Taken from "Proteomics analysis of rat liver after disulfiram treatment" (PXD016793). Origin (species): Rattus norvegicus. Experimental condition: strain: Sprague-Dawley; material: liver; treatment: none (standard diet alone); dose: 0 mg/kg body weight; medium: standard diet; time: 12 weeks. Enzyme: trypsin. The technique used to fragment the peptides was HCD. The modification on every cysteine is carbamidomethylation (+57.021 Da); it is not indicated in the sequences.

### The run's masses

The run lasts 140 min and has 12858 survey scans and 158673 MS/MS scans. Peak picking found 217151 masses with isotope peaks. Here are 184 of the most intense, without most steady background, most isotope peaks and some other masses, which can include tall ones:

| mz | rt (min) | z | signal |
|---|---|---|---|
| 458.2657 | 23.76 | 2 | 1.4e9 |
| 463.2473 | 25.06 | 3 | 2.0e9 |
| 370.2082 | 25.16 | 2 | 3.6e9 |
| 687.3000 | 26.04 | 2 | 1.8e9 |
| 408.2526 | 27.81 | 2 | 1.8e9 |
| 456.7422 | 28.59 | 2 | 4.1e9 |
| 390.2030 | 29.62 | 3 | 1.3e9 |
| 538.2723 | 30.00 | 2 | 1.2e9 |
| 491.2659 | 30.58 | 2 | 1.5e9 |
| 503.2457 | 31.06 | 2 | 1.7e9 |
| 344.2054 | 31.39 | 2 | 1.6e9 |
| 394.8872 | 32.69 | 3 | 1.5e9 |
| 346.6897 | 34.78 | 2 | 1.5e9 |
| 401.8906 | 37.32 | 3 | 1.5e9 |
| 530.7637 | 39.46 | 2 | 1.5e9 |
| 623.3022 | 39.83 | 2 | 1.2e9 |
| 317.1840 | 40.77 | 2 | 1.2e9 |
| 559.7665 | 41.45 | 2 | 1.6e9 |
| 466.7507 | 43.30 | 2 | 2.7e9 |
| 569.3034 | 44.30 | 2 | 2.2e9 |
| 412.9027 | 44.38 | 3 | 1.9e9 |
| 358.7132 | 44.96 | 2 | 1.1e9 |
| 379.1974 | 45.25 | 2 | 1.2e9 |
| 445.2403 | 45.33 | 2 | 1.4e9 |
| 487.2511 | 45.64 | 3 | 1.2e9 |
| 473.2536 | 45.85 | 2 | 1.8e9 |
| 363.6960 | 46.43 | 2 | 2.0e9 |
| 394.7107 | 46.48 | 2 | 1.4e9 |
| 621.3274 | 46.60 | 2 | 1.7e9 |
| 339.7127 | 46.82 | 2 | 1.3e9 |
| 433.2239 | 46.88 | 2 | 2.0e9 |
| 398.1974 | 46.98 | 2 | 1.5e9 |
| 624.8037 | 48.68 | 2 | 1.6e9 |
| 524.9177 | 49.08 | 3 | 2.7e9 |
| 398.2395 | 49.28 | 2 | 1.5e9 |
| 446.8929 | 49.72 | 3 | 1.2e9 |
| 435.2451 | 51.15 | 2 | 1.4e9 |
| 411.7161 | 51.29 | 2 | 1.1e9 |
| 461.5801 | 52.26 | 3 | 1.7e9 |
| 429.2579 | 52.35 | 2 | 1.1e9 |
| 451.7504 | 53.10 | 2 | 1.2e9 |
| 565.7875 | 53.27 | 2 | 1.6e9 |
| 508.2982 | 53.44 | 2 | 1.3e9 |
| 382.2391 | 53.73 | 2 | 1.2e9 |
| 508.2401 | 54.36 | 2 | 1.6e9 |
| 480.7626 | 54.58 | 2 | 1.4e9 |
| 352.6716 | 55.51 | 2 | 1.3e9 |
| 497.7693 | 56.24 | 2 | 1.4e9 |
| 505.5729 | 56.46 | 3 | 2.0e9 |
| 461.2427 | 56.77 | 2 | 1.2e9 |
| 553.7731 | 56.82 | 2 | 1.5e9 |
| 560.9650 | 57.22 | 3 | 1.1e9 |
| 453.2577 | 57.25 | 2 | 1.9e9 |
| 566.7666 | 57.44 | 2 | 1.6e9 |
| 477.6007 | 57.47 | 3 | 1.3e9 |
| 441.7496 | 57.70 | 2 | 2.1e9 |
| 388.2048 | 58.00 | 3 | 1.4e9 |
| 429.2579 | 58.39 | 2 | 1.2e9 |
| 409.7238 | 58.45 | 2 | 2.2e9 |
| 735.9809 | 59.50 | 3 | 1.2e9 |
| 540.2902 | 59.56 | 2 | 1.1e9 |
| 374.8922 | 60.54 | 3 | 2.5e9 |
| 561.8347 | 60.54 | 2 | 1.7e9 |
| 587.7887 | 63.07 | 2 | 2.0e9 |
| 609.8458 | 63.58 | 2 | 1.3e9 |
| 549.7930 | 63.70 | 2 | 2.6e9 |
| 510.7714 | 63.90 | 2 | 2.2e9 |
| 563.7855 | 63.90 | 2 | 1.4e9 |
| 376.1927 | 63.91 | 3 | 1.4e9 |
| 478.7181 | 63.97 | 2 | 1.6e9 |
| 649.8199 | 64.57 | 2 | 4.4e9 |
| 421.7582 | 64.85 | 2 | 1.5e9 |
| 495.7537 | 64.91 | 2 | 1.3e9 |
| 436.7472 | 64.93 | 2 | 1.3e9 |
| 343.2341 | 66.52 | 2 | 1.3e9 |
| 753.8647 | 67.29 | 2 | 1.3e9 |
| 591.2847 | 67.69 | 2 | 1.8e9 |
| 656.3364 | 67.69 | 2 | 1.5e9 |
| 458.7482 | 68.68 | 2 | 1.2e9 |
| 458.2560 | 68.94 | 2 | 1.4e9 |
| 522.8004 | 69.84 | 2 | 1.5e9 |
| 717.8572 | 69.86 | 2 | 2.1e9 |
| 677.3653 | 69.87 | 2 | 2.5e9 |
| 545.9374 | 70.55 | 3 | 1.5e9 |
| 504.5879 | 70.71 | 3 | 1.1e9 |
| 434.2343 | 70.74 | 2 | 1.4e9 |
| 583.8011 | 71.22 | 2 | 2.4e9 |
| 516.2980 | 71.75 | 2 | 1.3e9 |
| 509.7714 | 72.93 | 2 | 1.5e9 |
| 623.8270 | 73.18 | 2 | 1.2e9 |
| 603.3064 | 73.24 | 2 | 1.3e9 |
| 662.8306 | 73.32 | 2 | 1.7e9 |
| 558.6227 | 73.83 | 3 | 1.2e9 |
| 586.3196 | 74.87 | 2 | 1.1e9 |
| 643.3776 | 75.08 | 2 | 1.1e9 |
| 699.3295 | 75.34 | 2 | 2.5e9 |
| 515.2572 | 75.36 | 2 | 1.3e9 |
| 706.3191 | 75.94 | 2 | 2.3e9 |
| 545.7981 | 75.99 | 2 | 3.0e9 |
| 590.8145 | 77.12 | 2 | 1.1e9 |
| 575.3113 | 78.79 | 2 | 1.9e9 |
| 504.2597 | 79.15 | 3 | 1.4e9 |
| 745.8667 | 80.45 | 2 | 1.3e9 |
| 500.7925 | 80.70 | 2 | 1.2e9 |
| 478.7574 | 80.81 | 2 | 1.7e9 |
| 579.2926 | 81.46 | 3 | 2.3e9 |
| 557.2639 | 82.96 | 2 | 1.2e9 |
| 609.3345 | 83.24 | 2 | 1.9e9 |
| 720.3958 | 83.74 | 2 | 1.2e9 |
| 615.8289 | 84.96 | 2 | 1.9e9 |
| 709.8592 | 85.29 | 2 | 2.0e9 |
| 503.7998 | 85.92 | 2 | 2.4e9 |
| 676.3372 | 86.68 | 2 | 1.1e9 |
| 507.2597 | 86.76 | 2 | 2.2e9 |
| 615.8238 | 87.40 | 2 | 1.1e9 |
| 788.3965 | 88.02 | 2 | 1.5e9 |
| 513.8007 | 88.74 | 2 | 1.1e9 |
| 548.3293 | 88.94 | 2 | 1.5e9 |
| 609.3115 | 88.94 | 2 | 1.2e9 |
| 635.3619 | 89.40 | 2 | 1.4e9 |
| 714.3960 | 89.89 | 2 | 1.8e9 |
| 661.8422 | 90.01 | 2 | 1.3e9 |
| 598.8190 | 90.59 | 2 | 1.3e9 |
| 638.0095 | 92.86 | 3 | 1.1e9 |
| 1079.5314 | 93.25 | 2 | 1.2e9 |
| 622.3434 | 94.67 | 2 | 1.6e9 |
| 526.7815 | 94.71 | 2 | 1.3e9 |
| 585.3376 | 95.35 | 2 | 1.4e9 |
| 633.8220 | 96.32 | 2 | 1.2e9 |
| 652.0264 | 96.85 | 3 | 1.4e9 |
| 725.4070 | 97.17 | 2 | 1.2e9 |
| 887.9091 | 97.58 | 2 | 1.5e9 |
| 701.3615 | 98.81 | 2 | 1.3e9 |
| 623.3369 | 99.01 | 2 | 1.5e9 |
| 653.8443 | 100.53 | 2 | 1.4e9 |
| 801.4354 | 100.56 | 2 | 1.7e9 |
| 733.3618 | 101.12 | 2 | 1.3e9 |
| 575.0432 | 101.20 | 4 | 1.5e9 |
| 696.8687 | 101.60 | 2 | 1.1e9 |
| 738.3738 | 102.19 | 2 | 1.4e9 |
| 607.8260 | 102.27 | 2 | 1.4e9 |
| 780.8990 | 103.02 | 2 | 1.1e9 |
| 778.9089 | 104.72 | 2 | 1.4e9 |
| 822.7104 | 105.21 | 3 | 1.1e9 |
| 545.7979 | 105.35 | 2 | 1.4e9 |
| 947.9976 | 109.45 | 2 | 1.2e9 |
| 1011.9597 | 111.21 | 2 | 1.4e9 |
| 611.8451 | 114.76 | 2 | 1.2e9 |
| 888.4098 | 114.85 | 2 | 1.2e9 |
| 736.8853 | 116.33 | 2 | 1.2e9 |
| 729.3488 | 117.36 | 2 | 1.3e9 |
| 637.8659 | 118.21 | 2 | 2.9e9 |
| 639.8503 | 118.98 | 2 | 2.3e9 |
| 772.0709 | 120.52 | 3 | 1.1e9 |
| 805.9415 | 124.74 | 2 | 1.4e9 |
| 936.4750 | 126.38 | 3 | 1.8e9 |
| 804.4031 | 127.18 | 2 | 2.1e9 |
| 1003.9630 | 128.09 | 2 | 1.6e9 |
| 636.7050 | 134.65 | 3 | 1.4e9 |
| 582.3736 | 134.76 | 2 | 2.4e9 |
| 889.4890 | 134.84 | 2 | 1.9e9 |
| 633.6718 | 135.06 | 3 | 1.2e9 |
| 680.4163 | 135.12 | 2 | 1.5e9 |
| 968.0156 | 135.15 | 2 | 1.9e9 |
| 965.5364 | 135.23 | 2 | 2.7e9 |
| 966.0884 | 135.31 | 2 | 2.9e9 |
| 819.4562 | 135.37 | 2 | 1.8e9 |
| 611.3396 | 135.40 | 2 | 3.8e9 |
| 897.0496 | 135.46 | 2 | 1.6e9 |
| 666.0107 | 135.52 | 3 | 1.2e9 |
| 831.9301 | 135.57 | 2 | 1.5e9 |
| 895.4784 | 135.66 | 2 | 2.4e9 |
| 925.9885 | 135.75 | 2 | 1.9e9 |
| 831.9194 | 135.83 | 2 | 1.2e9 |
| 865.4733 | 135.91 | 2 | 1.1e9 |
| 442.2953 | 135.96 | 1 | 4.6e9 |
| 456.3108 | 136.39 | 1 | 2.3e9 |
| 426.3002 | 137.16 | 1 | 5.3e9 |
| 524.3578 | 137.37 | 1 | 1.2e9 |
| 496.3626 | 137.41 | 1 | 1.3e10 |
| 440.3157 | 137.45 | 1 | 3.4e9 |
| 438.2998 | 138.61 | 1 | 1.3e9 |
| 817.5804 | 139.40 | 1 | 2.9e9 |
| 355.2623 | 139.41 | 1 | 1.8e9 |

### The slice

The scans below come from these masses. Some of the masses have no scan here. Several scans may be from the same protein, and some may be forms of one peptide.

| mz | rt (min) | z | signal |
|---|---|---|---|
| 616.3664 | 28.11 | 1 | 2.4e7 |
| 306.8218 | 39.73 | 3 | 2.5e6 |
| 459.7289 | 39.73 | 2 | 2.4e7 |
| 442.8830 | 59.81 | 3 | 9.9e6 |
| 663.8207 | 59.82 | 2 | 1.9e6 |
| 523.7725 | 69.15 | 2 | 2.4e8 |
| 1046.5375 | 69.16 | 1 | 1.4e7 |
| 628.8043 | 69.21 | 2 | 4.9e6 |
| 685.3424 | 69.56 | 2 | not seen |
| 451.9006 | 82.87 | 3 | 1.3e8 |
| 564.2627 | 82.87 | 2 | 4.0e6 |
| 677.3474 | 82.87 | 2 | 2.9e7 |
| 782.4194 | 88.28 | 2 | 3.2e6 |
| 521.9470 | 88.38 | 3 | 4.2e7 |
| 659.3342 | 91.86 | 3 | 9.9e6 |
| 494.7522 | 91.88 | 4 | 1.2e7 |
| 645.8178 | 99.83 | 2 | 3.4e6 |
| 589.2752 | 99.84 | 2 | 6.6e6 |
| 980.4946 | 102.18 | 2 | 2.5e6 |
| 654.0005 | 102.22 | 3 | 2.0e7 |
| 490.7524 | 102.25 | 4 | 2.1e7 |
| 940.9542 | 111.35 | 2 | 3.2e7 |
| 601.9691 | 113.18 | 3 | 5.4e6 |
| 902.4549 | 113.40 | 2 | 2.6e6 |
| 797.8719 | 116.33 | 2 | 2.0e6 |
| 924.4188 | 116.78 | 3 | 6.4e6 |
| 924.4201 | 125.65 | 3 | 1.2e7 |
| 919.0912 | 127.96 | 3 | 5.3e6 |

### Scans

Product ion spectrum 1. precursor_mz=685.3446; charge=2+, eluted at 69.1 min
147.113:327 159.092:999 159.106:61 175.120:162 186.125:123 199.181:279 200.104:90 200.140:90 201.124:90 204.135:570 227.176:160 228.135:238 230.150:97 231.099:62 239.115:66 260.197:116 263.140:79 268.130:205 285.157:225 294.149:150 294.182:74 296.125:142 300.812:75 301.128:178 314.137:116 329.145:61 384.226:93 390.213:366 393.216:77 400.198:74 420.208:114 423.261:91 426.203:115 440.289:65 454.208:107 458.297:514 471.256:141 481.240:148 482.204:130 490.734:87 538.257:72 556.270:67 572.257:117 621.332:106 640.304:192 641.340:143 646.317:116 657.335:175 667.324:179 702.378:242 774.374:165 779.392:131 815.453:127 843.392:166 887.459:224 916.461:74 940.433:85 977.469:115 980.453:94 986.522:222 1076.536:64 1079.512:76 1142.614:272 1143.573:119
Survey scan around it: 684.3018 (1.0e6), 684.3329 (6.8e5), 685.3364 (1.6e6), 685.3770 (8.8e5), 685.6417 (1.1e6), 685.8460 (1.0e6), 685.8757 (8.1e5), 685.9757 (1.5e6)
Best match: IIYHTSFDVM(+15.99)K
Reliability: 99%
Protein: Sulfotransferase 1C1 (Sult1c1, P50237)
Identified fragments: 147.113: y1; 294.149: y2; 393.216: y3; 843.392: y7; 980.453: y8; 490.734: y8 2+; 572.257: y9 2+; 227.176: b2; 977.469: b8; 1076.536: b9; 230.150: y2-CH4SO; 779.392: y7-CH4SO; 1079.512: y9-CH4SO; 199.181: a2
Probably co-isolated: VQGVVLQGGEEVR [z=2] - 175.120: y1; 228.135: b2; 285.157: b3; 384.226: b4; 646.317: y6; 774.374: y7; 887.459: y8; 986.522: y9; 1142.614: y11

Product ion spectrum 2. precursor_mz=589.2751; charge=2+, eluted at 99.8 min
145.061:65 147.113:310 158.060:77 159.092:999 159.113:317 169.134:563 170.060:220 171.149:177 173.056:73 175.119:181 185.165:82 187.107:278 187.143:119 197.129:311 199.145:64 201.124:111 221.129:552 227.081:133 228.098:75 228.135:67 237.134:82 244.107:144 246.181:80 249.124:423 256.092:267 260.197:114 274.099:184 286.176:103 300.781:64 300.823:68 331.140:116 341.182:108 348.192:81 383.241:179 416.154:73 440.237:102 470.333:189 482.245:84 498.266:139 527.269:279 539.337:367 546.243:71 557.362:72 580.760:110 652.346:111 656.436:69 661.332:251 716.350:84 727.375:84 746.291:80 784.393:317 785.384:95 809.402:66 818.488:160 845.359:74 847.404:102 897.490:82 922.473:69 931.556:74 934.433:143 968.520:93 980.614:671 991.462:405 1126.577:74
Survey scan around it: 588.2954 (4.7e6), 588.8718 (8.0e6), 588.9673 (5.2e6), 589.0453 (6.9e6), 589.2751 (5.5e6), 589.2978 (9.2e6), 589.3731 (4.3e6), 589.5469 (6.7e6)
Best match: WGSWYDHVK
Reliability: 99%
Protein: Sulfotransferase 1C1 (Sult1c1, P50237)
Identified fragments: 147.113: y1; 246.181: y2; 383.241: y3; 498.266: y4; 661.332: y5; 847.404: y6; 934.433: y7; 991.462: y8; 244.107: b2; 331.140: b3; 580.760: prec-NH3 2+; 416.154: YDH internal; 159.092: W immonium

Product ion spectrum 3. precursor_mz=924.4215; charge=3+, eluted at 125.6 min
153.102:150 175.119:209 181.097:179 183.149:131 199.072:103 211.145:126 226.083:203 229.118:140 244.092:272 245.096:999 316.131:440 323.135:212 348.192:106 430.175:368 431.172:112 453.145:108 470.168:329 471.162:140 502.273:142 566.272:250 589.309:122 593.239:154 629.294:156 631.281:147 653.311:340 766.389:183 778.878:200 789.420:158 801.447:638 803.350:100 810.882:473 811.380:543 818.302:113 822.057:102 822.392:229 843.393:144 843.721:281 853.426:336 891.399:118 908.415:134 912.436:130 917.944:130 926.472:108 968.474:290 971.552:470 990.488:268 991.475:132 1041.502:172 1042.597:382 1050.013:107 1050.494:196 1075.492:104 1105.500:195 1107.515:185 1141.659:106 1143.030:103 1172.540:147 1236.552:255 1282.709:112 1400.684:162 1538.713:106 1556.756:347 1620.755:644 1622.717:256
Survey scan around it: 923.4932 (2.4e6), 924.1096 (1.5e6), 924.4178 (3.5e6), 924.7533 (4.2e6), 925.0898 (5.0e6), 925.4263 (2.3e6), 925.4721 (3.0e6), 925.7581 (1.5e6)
Best match: ENPM(+15.99)ANYTTLPSSIMDHSISPFM(+15.99)R
Reliability: 99%
Protein: Sulfotransferase 1C1 (Sult1c1, P50237)
Identified fragments: 175.119: y1; 566.272: y4; 653.311: y5; 766.389: y6; 853.426: y7; 990.488: y8; 1105.500: y9; 1236.552: y10; 1620.755: y14; 810.882: y14 2+; 917.944: y16 2+; 968.474: y17 2+; 1050.013: y18 2+; 843.393: y22 3+; 244.092: b2; 589.309: y5-CH4SO; 1556.756: y14-CH4SO; 778.878: y14-CH4SO 2+; 1041.502: y18-NH3 2+; 226.083: b2-H2O; 323.135: b3-H2O; 470.168: b4-H2O; 471.162: b4-NH3; 818.302: b7-H2O; 1143.030: b21-H2O 2+; 316.131: PM(+15.99)A internal; 430.175: NPM(+15.99)A internal; 593.239: PM(+15.99)ANY internal; 631.281: PSSIMD internal; 811.380: y14 2+ iso1; 843.721: y22 3+ iso1

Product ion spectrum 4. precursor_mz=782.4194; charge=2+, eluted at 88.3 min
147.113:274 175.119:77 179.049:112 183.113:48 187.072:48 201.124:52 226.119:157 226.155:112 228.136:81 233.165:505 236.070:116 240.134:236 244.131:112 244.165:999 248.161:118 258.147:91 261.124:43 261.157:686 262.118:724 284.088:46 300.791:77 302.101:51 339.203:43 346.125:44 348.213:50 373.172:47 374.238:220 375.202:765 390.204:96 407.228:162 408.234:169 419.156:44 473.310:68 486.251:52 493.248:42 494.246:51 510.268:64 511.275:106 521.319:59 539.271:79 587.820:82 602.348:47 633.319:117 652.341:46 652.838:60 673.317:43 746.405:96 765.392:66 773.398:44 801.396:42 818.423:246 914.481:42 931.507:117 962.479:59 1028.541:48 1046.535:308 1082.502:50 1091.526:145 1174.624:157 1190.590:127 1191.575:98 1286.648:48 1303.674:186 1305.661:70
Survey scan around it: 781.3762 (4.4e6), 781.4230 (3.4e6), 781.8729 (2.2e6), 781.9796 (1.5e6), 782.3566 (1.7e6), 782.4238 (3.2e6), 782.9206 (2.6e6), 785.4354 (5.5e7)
Best match: FLEKDISEEVLNK
Reliability: 99%
Protein: Sulfotransferase 1C1 (Sult1c1, P50237)
Identified fragments: 147.113: y1; 374.238: y3; 473.310: y4; 602.348: y5; 818.423: y7; 931.507: y8; 1046.535: y9; 1174.624: y10; 587.820: y10 2+; 261.157: b2; 390.204: b3; 633.319: b5; 746.405: b6; 962.479: b8; 1091.526: b9; 1190.590: b10; 1303.674: b11; 652.341: b11 2+; 244.131: y2-NH3; 801.396: y7-NH3; 914.481: y8-NH3; 1286.648: b11-NH3; 233.165: a2; 183.113: IS-H2O internal; 201.124: IS internal; 346.125: SEE internal; 373.172: EKD internal; 486.251: LEKD internal; 652.838: b11 2+ iso1

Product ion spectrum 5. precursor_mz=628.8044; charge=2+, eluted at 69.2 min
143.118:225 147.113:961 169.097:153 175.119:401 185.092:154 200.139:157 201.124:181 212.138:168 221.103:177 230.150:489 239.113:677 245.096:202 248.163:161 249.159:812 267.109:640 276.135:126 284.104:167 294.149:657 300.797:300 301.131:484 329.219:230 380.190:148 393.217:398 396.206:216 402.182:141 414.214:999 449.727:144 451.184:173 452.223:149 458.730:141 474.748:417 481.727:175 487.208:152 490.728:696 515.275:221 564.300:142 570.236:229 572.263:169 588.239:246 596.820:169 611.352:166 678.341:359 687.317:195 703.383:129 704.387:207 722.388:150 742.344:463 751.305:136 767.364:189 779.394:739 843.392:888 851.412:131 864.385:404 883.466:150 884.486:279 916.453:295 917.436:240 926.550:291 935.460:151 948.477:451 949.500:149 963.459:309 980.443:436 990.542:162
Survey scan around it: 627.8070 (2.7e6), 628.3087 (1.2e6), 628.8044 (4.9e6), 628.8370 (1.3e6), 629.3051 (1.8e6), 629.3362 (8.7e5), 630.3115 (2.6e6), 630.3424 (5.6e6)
Compared with scan 1, the neutral mass is about 113.08 Da lighter. Recurring here: that scan's y1, y2, y3, y7, y8, y8 2+ and y9 2+. Shifted by that mass: scan 1's b8 to 864.385 (b7 here), b9 to 963.459 (b8 here).
Best match: IYHTSFDVM(+15.99)K
Reliability: 99%
Protein: Sulfotransferase 1C1 (Sult1c1, P50237)
Identified fragments: 147.113: y1; 294.149: y2; 393.217: y3; 742.344: y6; 843.392: y7; 980.443: y8; 490.728: y8 2+; 572.263: y9 2+; 414.214: b3; 864.385: b7; 963.459: b8; 230.150: y2-CH4SO; 276.135: y2-H2O; 329.219: y3-CH4SO; 779.394: y7-CH4SO; 916.453: y8-CH4SO; 458.730: y8-CH4SO 2+; 481.727: y8-H2O 2+; 396.206: b3-H2O; 249.159: a2; 935.460: a8; 451.184: TSFD internal

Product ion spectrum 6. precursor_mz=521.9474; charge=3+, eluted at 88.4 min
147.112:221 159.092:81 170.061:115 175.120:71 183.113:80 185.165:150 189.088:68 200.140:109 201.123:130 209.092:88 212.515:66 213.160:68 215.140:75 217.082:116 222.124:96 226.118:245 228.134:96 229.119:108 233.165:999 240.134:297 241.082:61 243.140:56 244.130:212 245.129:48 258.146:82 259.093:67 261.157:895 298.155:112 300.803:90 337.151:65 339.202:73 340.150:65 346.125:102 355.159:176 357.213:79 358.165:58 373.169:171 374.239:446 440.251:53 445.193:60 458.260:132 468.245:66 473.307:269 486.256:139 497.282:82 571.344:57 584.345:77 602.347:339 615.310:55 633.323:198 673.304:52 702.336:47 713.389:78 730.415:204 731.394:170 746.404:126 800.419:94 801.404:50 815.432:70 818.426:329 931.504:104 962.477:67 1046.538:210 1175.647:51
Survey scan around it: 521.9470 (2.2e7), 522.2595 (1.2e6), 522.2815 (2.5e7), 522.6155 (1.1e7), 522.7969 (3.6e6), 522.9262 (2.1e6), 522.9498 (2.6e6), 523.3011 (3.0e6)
Same neutral mass as scan 4, in a different charge state and at about the same time. Recurring here: scan 4's b8, y1, y3, y4, y5, y7, y8 and y9.
Best match: FLEKDISEEVLNK
Reliability: 99%
Protein: Sulfotransferase 1C1 (Sult1c1, P50237)
Identified fragments: 147.112: y1; 374.239: y3; 473.307: y4; 602.347: y5; 731.394: y6; 818.426: y7; 931.504: y8; 1046.538: y9; 261.157: b2; 633.323: b5; 746.404: b6; 962.477: b8; 244.130: y2-NH3; 357.213: y3-NH3; 584.345: y5-H2O; 713.389: y6-H2O; 800.419: y7-H2O; 801.404: y7-NH3; 615.310: b5-H2O; 815.432: b7-H2O; 233.165: a2; 183.113: IS-H2O internal; 185.165: VL-CO internal; 189.088: SE-CO internal; 200.140: LN-CO internal; 201.123: IS internal; 213.160: VL internal; 217.082: SE internal; 228.134: LN internal; 229.119: DI internal; 240.134: EK-H2O internal; 241.082: EE-H2O internal; 258.146: EK internal; 259.093: EE internal; 346.125: SEE internal; 355.159: EKD-H2O internal; 373.169: EKD internal; 445.193: DISE internal; 486.256: LEKD internal

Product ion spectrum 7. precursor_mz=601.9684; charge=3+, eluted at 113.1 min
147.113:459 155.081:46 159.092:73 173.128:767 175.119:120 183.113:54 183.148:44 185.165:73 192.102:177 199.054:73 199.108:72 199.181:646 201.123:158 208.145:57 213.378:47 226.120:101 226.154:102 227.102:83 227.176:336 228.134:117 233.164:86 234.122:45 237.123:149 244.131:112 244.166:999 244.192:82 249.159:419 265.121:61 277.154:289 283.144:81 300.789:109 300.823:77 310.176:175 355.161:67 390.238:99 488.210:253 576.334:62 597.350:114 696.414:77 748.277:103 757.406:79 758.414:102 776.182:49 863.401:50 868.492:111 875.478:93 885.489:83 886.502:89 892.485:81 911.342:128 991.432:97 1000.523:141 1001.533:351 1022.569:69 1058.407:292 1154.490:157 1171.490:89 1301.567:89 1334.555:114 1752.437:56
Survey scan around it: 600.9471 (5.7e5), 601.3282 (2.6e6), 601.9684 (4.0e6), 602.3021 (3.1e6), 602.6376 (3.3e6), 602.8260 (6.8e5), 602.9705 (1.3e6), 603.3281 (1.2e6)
Best match: ILYLFYEDMKEDPK
Reliability: 99%
Protein: Sulfotransferase 1C1 (Sult1c1, P50237) (or a close relative)
Identified fragments: 147.113: y1; 244.166: y2; 991.432: y8; 1154.490: y9; 1301.567: y10; 227.176: b2; 390.238: b3; 226.154: y2-H2O; 199.181: a2

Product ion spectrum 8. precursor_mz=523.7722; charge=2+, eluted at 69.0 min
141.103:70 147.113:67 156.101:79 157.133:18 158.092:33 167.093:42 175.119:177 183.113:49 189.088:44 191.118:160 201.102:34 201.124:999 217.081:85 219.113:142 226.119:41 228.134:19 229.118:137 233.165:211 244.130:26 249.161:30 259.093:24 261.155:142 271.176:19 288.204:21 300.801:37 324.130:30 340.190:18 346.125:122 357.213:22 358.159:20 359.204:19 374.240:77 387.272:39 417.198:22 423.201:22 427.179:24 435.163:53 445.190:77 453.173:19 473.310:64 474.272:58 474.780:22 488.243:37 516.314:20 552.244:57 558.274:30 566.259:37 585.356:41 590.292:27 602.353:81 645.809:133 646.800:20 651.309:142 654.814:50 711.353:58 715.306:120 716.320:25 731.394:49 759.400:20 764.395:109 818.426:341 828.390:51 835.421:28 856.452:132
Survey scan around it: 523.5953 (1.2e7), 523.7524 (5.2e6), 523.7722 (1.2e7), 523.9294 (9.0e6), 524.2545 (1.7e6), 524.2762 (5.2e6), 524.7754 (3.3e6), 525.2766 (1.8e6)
Relative to scan 6, this peptide measures about 517.29 Da lighter. The peaks in common include scan 6's y1, y3, y4, y5, y6 and y7. Shifted by that mass: scan 6's b6 to 229.118 (b2 here), b8 to 445.190 (b4 here).
Best match: DISEEVLNK
Reliability: 99%
Protein: Sulfotransferase 1C1 (Sult1c1, P50237)
Identified fragments: 147.113: y1; 261.155: y2; 374.240: y3; 473.310: y4; 602.353: y5; 731.394: y6; 818.426: y7; 229.118: b2; 445.190: b4; 244.130: y2-NH3; 357.213: y3-NH3; 427.179: b4-H2O; 201.124: a2; 417.198: a4; 189.088: SE-CO internal; 217.081: SE internal; 228.134: LN internal; 259.093: EE internal; 346.125: SEE internal; 358.159: EEV internal

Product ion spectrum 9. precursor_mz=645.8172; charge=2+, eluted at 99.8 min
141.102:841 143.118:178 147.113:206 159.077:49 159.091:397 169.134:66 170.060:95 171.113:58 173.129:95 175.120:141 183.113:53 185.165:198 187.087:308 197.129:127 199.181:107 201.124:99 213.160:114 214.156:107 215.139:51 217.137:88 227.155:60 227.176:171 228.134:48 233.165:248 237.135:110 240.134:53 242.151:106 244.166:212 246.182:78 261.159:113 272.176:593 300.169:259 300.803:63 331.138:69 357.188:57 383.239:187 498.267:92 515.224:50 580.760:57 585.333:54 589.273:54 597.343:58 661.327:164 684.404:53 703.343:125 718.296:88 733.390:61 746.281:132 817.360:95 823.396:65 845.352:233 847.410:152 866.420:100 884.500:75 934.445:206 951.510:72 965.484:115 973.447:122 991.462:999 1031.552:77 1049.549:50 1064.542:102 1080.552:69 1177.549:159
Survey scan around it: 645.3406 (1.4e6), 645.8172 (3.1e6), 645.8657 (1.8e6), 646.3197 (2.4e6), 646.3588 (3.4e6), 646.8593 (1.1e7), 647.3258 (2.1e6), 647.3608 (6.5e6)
Against scan 2, the neutral mass is about 113.08 Da heavier. The two peak together, so the shorter may have broken off the longer in the ion source. Recurring here: that scan's y1, y2, y3, y4, y5, y6, y7 and y8. Moved by the same mass: scan 2's b2 to 357.188 (b3 here).
Best match: LWGSWYDHVK
Reliability: 99%
Protein: Sulfotransferase 1C1 (Sult1c1, P50237)
Identified fragments: 147.113: y1; 246.182: y2; 383.239: y3; 498.267: y4; 661.327: y5; 847.410: y6; 934.445: y7; 991.462: y8; 1177.549: y9; 589.273: y9 2+; 300.169: b2; 357.188: b3; 973.447: y8-H2O; 580.760: y9-NH3 2+; 272.176: a2; 331.138: WGS internal; 515.224: YDHV internal; 159.091: W immonium

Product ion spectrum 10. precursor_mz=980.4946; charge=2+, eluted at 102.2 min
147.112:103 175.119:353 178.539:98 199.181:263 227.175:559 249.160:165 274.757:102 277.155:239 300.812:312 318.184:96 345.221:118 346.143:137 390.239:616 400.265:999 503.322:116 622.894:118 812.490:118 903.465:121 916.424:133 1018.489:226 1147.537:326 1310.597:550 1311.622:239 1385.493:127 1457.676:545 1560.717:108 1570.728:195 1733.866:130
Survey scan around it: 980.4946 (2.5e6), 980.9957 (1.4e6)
Against scan 7, the neutral mass is about 156.09 Da heavier. Shared peaks include scan 7's b2 and b3. Moved by the same mass: scan 7's y2 to 400.265 (y3 here), y8 to 1147.537 (y9 here), y9 to 1310.597 (y10 here), y10 to 1457.676 (y11 here).
Best match: ILYLFYEDMKEDPKR
Reliability: 99%
Protein: Sulfotransferase 1C1 (Sult1c1, P50237)
Identified fragments: 175.119: y1; 400.265: y3; 903.465: y7; 1018.489: y8; 1147.537: y9; 1310.597: y10; 1457.676: y11; 1570.728: y12; 227.175: b2; 390.239: b3; 503.322: b4; 1560.717: b12; 199.181: a2; 249.160: LY-CO internal; 277.155: LY internal

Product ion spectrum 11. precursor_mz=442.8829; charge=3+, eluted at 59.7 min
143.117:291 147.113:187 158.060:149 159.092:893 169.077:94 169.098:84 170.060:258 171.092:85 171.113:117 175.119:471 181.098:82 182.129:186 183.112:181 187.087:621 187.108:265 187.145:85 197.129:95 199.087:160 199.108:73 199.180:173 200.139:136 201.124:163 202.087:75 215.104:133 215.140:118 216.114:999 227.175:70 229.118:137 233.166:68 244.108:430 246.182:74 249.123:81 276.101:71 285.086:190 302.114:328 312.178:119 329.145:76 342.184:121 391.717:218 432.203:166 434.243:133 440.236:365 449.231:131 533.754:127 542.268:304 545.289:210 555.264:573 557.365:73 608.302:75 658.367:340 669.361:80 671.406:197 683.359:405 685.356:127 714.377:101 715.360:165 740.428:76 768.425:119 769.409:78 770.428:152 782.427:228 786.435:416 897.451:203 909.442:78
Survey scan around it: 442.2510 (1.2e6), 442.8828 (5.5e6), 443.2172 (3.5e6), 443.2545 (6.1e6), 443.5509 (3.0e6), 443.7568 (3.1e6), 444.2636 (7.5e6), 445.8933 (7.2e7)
Best match: GWWDVKDQHR
Reliability: 99%
Protein: Sulfotransferase 1C1 (Sult1c1, P50237)
Identified fragments: 175.119: y1; 312.178: y2; 440.236: y3; 555.264: y4; 683.359: y5; 342.184: y5 2+; 782.427: y6; 391.717: y6 2+; 897.451: y7; 449.231: y7 2+; 542.268: y8 2+; 244.108: b2; 533.754: y8-NH3 2+; 216.114: a2; 187.108: DV-CO internal; 215.104: DV internal; 302.114: WD internal; 159.092: W immonium

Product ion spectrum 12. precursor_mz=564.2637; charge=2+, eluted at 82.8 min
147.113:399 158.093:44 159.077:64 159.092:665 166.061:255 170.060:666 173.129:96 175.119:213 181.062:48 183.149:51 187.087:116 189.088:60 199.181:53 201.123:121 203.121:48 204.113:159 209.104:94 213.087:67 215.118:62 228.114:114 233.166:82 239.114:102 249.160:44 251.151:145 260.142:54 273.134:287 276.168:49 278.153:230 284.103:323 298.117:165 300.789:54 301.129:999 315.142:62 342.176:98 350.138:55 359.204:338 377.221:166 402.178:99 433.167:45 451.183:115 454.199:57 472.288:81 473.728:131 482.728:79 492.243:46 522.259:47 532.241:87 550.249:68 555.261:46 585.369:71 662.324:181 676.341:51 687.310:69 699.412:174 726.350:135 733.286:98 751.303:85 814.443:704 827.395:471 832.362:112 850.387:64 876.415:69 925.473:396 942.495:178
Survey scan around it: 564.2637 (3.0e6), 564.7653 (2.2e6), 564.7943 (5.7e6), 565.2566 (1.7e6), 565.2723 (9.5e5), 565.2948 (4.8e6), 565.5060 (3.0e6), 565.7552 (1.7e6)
Best match: YHTSFDVMK
Reliability: 99%
Protein: Sulfotransferase 1C1 (Sult1c1, P50237)
Identified fragments: 147.113: y1; 278.153: y2; 377.221: y3; 492.243: y4; 726.350: y6; 827.395: y7; 482.728: y8 2+; 301.129: b2; 402.178: b3; 751.303: b6; 260.142: y2-H2O; 473.728: y8-H2O 2+; 733.286: b6-H2O; 832.362: b7-H2O; 273.134: a2; 555.261: prec-H2O 2+; 451.183: TSFD internal

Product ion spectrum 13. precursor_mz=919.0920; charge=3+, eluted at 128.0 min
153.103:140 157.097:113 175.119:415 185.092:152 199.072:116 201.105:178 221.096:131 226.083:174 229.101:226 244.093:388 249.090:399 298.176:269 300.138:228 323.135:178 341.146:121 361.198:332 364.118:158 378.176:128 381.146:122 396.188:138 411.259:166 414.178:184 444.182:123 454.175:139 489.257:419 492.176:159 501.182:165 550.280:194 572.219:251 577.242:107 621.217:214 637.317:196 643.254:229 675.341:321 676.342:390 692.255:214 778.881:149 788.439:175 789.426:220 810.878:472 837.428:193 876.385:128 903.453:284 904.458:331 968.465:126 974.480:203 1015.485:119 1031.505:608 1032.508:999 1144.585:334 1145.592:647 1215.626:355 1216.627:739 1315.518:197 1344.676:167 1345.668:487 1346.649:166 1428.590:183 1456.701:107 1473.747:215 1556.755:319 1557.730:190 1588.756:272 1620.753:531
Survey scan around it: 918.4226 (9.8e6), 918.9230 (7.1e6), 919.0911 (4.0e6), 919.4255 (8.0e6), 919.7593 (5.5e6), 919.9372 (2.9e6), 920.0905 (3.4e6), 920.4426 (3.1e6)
Compared with scan 3, the neutral mass is about 15.99 Da lighter. Recurring here: scan 3's b2, y1, y14, y14 2+ and y17 2+. Shifted by that mass: that scan's y4 to 550.280, y5 to 637.317, y7 to 837.428, y8 to 974.480.
Best match: ENPMANYTTLPSSIM(+15.99)DHSISPFMR
Reliability: 90%
Protein: Sulfotransferase 1C1 (Sult1c1, P50237)
Identified fragments: 175.119: y1; 550.280: y4; 637.317: y5; 837.428: y7; 974.480: y8; 1620.753: y14; 810.878: y14 2+; 968.465: y17 2+; 244.093: b2; 341.146: b3; 1556.755: y14-CH4SO; 778.881: y14-CH4SO 2+; 226.083: b2-H2O; 323.135: b3-H2O; 454.175: b4-H2O; 298.176: LPS internal; 300.138: PMA internal; 414.178: NPMA internal; 577.242: PMANY internal

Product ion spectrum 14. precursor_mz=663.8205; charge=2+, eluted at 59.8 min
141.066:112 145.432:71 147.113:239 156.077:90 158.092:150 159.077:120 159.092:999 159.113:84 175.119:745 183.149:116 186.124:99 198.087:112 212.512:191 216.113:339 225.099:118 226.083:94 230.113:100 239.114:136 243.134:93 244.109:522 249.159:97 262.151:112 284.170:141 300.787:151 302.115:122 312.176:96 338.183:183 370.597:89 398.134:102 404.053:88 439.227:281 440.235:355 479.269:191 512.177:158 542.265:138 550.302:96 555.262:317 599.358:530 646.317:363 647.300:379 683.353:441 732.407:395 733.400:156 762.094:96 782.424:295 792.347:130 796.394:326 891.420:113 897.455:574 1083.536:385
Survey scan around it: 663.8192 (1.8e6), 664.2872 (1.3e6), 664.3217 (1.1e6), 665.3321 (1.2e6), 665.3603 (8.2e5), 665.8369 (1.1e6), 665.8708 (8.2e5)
The same neutral mass as scan 11, in a different charge state and at about the same time. Recurring here: that scan's y1, y2, y3, y4, y5, y6, y7 and y8 2+.
Best match: GWWDVKDQHR
Reliability: 99%
Protein: Sulfotransferase 1C1 (Sult1c1, P50237)
Identified fragments: 175.119: y1; 312.176: y2; 440.235: y3; 555.262: y4; 683.353: y5; 782.424: y6; 897.455: y7; 1083.536: y8; 542.265: y8 2+; 244.109: b2; 158.092: y1-NH3; 216.113: a2; 302.115: WD internal; 159.092: W immonium

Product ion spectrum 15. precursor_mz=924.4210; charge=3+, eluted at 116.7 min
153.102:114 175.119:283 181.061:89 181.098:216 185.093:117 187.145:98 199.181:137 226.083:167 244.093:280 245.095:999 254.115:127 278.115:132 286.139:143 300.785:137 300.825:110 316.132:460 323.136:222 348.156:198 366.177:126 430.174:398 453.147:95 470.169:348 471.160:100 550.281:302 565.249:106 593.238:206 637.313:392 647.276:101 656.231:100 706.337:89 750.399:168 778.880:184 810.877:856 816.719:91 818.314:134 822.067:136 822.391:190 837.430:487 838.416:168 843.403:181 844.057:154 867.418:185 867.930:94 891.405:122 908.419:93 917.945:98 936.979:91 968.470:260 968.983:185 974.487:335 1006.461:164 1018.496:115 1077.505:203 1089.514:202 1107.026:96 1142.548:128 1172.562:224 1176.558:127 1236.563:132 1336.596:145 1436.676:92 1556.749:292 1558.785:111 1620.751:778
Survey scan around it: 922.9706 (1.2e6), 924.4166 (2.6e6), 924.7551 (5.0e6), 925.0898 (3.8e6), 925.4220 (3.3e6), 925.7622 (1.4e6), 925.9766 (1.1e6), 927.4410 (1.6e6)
Same precursor as scan 3, but 9 min earlier. A modification may sit on another residue here, which would move the fragments between the two sites. Shared peaks include that scan's b2, y1, y14, y14 2+, y16 2+ and y17 2+.
Best match: ENPM(+15.99)ANYTTLPSSIM(+15.99)DHSISPFMR
Reliability: 99%
Protein: Sulfotransferase 1C1 (Sult1c1, P50237)
Identified fragments: 175.119: y1; 550.281: y4; 637.313: y5; 750.399: y6; 837.430: y7; 974.487: y8; 1089.514: y9; 1436.676: y12; 1620.751: y14; 810.877: y14 2+; 867.418: y15 2+; 917.945: y16 2+; 968.470: y17 2+; 1107.026: y19 2+; 1142.548: y20 2+; 244.093: b2; 1556.749: y14-CH4SO; 778.880: y14-CH4SO 2+; 226.083: b2-H2O; 323.136: b3-H2O; 470.169: b4-H2O; 471.160: b4-NH3; 656.231: b6-NH3; 818.314: b7-H2O; 185.093: PS internal; 245.095: PM(+15.99) internal; 278.115: NY internal; 316.132: PM(+15.99)A internal; 348.156: SIM(+15.99) internal; 430.174: NPM(+15.99)A internal; 593.238: PM(+15.99)ANY internal; 647.276: PSSIM(+15.99)D internal

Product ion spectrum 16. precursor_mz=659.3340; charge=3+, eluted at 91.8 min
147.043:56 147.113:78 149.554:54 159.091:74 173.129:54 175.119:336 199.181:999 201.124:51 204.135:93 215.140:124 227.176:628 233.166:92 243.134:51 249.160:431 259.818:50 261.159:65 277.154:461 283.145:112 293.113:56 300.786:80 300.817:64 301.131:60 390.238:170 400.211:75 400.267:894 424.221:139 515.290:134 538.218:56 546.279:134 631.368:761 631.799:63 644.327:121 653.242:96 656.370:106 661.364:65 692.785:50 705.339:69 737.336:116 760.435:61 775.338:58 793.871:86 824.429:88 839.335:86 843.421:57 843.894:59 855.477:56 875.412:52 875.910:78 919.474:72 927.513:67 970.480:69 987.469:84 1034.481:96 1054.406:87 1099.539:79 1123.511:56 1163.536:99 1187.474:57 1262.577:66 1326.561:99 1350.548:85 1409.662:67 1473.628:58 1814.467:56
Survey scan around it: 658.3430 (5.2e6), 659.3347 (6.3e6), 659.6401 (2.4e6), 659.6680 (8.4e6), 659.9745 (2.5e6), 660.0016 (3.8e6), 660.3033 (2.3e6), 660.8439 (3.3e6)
Against scan 10, the neutral mass is about 16.01 Da heavier. Recurring here: scan 10's b2, b3, y1 and y3. Moved by the same mass: scan 10's y7 to 919.474, y8 to 1034.481, y9 to 1163.536.
Best match: ILYLFYEDM(+15.99)KEDPKR
Reliability: 99%
Protein: Sulfotransferase 1C1 (Sult1c1, P50237)
Identified fragments: 175.119: y1; 400.267: y3; 515.290: y4; 644.327: y5; 919.474: y7; 1034.481: y8; 1163.536: y9; 737.336: y11 2+; 793.871: y12 2+; 875.412: y13 2+; 227.176: b2; 390.238: b3; 1099.539: y9-CH4SO; 1409.662: y11-CH4SO; 705.339: y11-CH4SO 2+; 199.181: a2; 233.166: LF-CO internal; 249.160: LY-CO internal; 261.159: LF internal; 277.154: LY internal; 293.113: YE internal; 424.221: YLF internal; 875.910: y13 2+ iso1

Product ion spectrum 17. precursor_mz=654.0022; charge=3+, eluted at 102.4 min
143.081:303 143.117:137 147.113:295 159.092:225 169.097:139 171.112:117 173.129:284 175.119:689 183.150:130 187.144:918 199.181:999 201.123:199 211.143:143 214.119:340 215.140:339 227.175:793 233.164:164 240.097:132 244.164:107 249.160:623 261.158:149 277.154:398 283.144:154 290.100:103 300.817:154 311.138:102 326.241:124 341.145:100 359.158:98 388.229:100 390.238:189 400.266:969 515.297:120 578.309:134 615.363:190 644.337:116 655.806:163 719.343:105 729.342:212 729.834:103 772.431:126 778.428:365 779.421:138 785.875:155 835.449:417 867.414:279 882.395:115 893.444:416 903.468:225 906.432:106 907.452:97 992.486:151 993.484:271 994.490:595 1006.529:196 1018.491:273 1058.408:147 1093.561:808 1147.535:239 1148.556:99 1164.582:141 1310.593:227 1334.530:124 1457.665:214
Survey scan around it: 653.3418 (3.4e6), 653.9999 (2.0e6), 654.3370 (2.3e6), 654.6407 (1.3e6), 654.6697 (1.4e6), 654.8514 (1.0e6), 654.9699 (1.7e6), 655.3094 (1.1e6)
Same neutral mass as scan 10, at another charge and at about the same time. The peaks in common include that scan's b3, y1, y3, y7, y8, y9, y10 and y11.
Best match: ILYLFYEDMKEDPKR
Reliability: 99%
Protein: Sulfotransferase 1C1 (Sult1c1, P50237)
Identified fragments: 175.119: y1; 400.266: y3; 515.297: y4; 644.337: y5; 772.431: y6; 903.468: y7; 1018.491: y8; 1147.535: y9; 1310.593: y10; 655.806: y10 2+; 1457.665: y11; 729.342: y11 2+; 785.875: y12 2+; 867.414: y13 2+; 227.175: b2; 390.238: b3; 893.444: b14 2+; 199.181: a2

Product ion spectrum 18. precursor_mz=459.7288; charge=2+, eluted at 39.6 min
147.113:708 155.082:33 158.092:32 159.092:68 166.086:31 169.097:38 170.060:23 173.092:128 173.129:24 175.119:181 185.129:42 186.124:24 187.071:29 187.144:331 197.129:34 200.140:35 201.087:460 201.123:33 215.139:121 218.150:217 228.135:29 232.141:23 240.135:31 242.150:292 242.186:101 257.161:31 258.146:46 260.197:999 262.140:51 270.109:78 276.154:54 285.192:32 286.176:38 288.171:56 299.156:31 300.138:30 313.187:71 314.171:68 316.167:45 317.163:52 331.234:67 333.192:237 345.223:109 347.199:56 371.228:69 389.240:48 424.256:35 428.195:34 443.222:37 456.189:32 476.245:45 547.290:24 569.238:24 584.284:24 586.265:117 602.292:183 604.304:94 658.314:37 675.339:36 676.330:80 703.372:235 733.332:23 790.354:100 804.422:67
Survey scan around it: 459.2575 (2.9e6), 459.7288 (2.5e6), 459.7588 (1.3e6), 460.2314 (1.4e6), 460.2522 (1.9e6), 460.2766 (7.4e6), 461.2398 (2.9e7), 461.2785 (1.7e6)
Best match: KGMPGDWK
Reliability: 99%
Protein: Sulfotransferase 1C1 (Sult1c1, P50237)
Identified fragments: 147.113: y1; 333.192: y2; 602.292: y5; 733.332: y6; 790.354: y7; 186.124: b2; 317.163: b3; 586.265: b6; 316.167: y2-NH3; 584.284: y5-H2O; 169.097: b2-NH3; 299.156: b3-H2O; 300.138: b3-NH3; 569.238: b6-NH3; 270.109: PGD internal; 456.189: PGDW internal; 159.092: W immonium

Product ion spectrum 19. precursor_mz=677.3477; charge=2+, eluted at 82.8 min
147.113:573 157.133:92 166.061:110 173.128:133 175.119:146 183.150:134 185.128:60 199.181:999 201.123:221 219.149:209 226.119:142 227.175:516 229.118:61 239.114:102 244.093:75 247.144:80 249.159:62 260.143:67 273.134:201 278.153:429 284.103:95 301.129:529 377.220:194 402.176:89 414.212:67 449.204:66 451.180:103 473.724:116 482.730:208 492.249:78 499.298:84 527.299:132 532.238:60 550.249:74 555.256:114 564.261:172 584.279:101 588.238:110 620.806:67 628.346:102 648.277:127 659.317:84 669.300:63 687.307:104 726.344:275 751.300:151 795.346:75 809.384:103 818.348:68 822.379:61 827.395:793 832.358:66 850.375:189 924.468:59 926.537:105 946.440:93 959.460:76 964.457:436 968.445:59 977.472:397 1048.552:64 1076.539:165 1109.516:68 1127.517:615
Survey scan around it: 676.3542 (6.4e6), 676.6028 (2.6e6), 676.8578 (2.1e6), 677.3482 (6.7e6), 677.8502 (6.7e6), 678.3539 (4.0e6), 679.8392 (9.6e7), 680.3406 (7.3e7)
Relative to scan 1, the neutral mass is about 15.99 Da lighter. Recurring here: scan 1's b2, b8, b9 and y1. Moved by the same mass, divided by the ion's charge: scan 1's y2 to 278.153, y3 to 377.220, y7 to 827.395, y8 to 964.457, y8 2+ to 482.730.
Best match: IIYHTSFDVMK
Reliability: 99%
Protein: Sulfotransferase 1C1 (Sult1c1, P50237)
Identified fragments: 147.113: y1; 278.153: y2; 377.220: y3; 492.249: y4; 726.344: y6; 827.395: y7; 964.457: y8; 482.730: y8 2+; 1127.517: y9; 564.261: y9 2+; 620.806: y10 2+; 227.175: b2; 527.299: b4; 628.346: b5; 977.472: b8; 1076.539: b9; 260.143: y2-H2O; 809.384: y7-H2O; 946.440: y8-H2O; 473.724: y8-H2O 2+; 1109.516: y9-H2O; 555.256: y9-H2O 2+; 959.460: b8-H2O; 199.181: a2; 1048.552: a9; 239.114: HT internal; 273.134: YH-CO internal; 301.129: YH internal; 402.176: YHT internal; 414.212: IYH internal; 449.204: SFDV internal; 451.180: TSFD internal

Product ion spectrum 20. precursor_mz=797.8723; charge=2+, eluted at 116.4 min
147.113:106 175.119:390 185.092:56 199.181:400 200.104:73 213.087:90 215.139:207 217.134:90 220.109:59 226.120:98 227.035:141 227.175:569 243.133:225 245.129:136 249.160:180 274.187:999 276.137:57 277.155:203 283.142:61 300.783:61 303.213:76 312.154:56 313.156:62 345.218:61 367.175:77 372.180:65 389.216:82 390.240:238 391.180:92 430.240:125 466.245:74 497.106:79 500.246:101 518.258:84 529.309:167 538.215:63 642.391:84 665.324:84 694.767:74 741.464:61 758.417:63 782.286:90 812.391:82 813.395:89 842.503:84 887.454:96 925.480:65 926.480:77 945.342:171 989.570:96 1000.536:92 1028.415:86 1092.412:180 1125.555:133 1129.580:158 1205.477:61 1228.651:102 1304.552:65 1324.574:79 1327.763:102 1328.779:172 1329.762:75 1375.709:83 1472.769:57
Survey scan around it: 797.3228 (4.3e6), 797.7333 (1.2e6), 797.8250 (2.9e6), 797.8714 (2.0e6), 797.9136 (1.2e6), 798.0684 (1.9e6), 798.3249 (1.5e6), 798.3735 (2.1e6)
Compared with scan 16, the neutral mass is about 381.25 Da lighter. The peaks in common include that scan's b2 and b3. Moved by the same mass: that scan's y7 to 538.215 (y4 here), y9 to 782.286 (y6 here).
Best match: ILYLFYEDM(+15.99)KED
Reliability: 99%
Protein: Sulfotransferase 1C1 (Sult1c1, P50237) (or a close relative)
Identified fragments: 391.180: y3; 538.215: y4; 782.286: y6; 945.342: y7; 1092.412: y8; 227.175: b2; 390.240: b3; 1028.415: y8-CH4SO; 199.181: a2

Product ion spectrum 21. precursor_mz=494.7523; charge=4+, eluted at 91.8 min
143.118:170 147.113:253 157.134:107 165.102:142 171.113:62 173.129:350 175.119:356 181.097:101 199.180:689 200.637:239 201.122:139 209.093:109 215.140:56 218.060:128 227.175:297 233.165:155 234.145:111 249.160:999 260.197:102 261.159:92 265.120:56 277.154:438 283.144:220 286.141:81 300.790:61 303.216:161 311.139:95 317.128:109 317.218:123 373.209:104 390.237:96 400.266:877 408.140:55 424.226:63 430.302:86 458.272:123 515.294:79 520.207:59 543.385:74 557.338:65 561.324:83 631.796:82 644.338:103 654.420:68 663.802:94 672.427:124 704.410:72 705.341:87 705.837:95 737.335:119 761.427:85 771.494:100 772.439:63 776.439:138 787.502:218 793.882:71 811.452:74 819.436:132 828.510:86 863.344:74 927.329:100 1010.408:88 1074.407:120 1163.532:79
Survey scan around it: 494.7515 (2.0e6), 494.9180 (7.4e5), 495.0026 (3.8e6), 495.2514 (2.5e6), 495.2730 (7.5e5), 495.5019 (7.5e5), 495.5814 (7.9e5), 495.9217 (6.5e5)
The same neutral mass as scan 16, in a different charge state and at about the same time. Recurring here: scan 16's b3, y1, y3, y4, y5, y9, y11 2+ and y12 2+.
Best match: ILYLFYEDM(+15.99)KEDPKR
Reliability: 99%
Protein: Sulfotransferase 1C1 (Sult1c1, P50237)
Identified fragments: 175.119: y1; 303.216: y2; 400.266: y3; 200.637: y3 2+; 515.294: y4; 644.338: y5; 772.439: y6; 1163.532: y9; 663.802: y10 2+; 737.335: y11 2+; 793.882: y12 2+; 227.175: b2; 390.237: b3; 705.341: y11-CH4SO 2+; 199.180: a2; 408.140: YED internal; 520.207: EDM(+15.99)K internal; 705.837: y11-CH4SO 2+ iso1
Probably co-isolated: CGVEIIGLK [z=2] - 147.113: y1; 218.060: b2; 260.197: y2; 317.128: b3; 317.218: y3; 430.302: y4; 543.385: y5; 672.427: y6; 771.494: y7

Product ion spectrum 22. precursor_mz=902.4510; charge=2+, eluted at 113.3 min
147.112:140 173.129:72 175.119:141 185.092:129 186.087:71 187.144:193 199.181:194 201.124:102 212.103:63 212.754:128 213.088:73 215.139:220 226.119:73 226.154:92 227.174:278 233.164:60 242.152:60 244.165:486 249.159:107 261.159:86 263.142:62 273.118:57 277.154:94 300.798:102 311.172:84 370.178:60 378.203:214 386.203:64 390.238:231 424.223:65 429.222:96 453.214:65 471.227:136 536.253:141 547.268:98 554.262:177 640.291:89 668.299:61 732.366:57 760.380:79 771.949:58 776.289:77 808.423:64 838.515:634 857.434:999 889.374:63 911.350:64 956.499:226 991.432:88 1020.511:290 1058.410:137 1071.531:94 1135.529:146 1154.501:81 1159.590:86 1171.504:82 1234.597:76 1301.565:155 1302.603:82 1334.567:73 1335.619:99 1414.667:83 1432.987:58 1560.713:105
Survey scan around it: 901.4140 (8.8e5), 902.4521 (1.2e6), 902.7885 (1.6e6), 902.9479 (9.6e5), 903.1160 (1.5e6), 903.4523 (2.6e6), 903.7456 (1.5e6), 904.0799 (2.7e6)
Same neutral mass as scan 7, at another charge and at about the same time. Recurring here: that scan's b2, b3, y1, y2, y8, y9 and y10.
Best match: ILYLFYEDMKEDPK
Reliability: 99%
Protein: Sulfotransferase 1C1 (Sult1c1, P50237) (or a close relative)
Identified fragments: 147.112: y1; 244.165: y2; 991.432: y8; 1154.501: y9; 1301.565: y10; 1414.667: y11; 227.174: b2; 390.238: b3; 1560.713: b12; 226.154: y2-H2O; 199.181: a2; 424.223: YLF internal

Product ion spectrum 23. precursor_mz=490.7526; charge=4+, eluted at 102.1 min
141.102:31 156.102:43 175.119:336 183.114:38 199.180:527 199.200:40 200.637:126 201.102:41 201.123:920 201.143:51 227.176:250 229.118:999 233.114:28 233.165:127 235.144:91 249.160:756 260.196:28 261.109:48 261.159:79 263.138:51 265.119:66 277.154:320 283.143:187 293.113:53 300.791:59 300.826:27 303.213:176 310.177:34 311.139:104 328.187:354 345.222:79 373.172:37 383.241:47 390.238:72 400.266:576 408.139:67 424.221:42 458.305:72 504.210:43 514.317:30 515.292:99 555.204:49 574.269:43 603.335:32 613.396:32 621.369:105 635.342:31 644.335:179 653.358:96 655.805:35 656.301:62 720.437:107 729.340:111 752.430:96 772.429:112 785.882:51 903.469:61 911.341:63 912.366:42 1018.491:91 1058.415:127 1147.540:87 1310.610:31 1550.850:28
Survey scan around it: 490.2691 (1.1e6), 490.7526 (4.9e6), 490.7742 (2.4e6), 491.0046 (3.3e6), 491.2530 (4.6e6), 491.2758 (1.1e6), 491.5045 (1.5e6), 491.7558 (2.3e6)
Same neutral mass as scan 17, in a different charge state and at about the same time. Recurring here: that scan's y6, y7, y8, y9, y10, y10 2+, y11 2+ and y12 2+.
Best match: ILYLFYEDMKEDPKR
Reliability: 99%
Protein: Sulfotransferase 1C1 (Sult1c1, P50237)
Identified fragments: 175.119: y1; 303.213: y2; 400.266: y3; 200.637: y3 2+; 515.292: y4; 644.335: y5; 772.429: y6; 903.469: y7; 1018.491: y8; 1147.540: y9; 574.269: y9 2+; 1310.610: y10; 655.805: y10 2+; 729.340: y11 2+; 785.882: y12 2+; 227.176: b2; 390.238: b3; 383.241: y3-NH3; 199.180: a2; 373.172: KED internal; 408.139: YED internal; 424.221: YLF internal; 504.210: EDMK internal; 555.204: FYED internal

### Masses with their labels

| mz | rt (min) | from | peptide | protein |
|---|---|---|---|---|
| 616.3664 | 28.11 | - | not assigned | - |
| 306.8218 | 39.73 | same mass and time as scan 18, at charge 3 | KGMPGDWK | Sult1c1 |
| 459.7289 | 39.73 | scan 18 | KGMPGDWK | Sult1c1 |
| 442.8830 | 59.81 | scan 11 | GWWDVKDQHR | Sult1c1 |
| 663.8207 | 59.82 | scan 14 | GWWDVKDQHR | Sult1c1 |
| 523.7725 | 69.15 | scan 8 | DISEEVLNK | Sult1c1 |
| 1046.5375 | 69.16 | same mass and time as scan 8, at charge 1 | DISEEVLNK | Sult1c1 |
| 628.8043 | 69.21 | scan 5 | IYHTSFDVM(+15.99)K | Sult1c1 |
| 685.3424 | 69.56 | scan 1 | IIYHTSFDVM(+15.99)K | Sult1c1 |
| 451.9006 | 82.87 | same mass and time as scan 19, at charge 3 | IIYHTSFDVMK | Sult1c1 |
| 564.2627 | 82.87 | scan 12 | YHTSFDVMK | Sult1c1 |
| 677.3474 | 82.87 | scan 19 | IIYHTSFDVMK | Sult1c1 |
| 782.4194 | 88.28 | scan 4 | FLEKDISEEVLNK | Sult1c1 |
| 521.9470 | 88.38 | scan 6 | FLEKDISEEVLNK | Sult1c1 |
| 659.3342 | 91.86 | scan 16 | ILYLFYEDM(+15.99)KEDPKR | Sult1c1 |
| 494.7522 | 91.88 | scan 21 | ILYLFYEDM(+15.99)KEDPKR | Sult1c1 |
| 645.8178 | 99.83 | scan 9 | LWGSWYDHVK | Sult1c1 |
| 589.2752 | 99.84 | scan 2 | WGSWYDHVK | Sult1c1 |
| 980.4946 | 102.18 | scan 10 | ILYLFYEDMKEDPKR | Sult1c1 |
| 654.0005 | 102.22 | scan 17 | ILYLFYEDMKEDPKR | Sult1c1 |
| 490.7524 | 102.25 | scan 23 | ILYLFYEDMKEDPKR | Sult1c1 |
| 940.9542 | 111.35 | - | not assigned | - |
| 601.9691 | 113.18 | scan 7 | ILYLFYEDMKEDPK | Sult1c1 (or a close relative) |
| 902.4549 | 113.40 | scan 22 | ILYLFYEDMKEDPK | Sult1c1 (or a close relative) |
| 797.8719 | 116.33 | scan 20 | ILYLFYEDM(+15.99)KED | Sult1c1 (or a close relative) |
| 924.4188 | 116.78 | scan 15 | ENPM(+15.99)ANYTTLPSSIM(+15.99)DHSISPFMR | Sult1c1 |
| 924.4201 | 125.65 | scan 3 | ENPM(+15.99)ANYTTLPSSIMDHSISPFM(+15.99)R | Sult1c1 |
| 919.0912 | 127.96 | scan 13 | ENPMANYTTLPSSIM(+15.99)DHSISPFMR | Sult1c1 |

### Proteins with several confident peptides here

- Scans 1, 2, 3, 4, 5, 6, 7, 8, 9, 10, 11, 12, 13, 14, 15, 16, 17, 18, 19, 20, 21, 22 and 23: 13 peptides of Sulfotransferase 1C1 (Sult1c1, P50237). These scans cover residues 177-211 and 219-274 of its 304 residues. 2 of the peptides could also come from a close relative.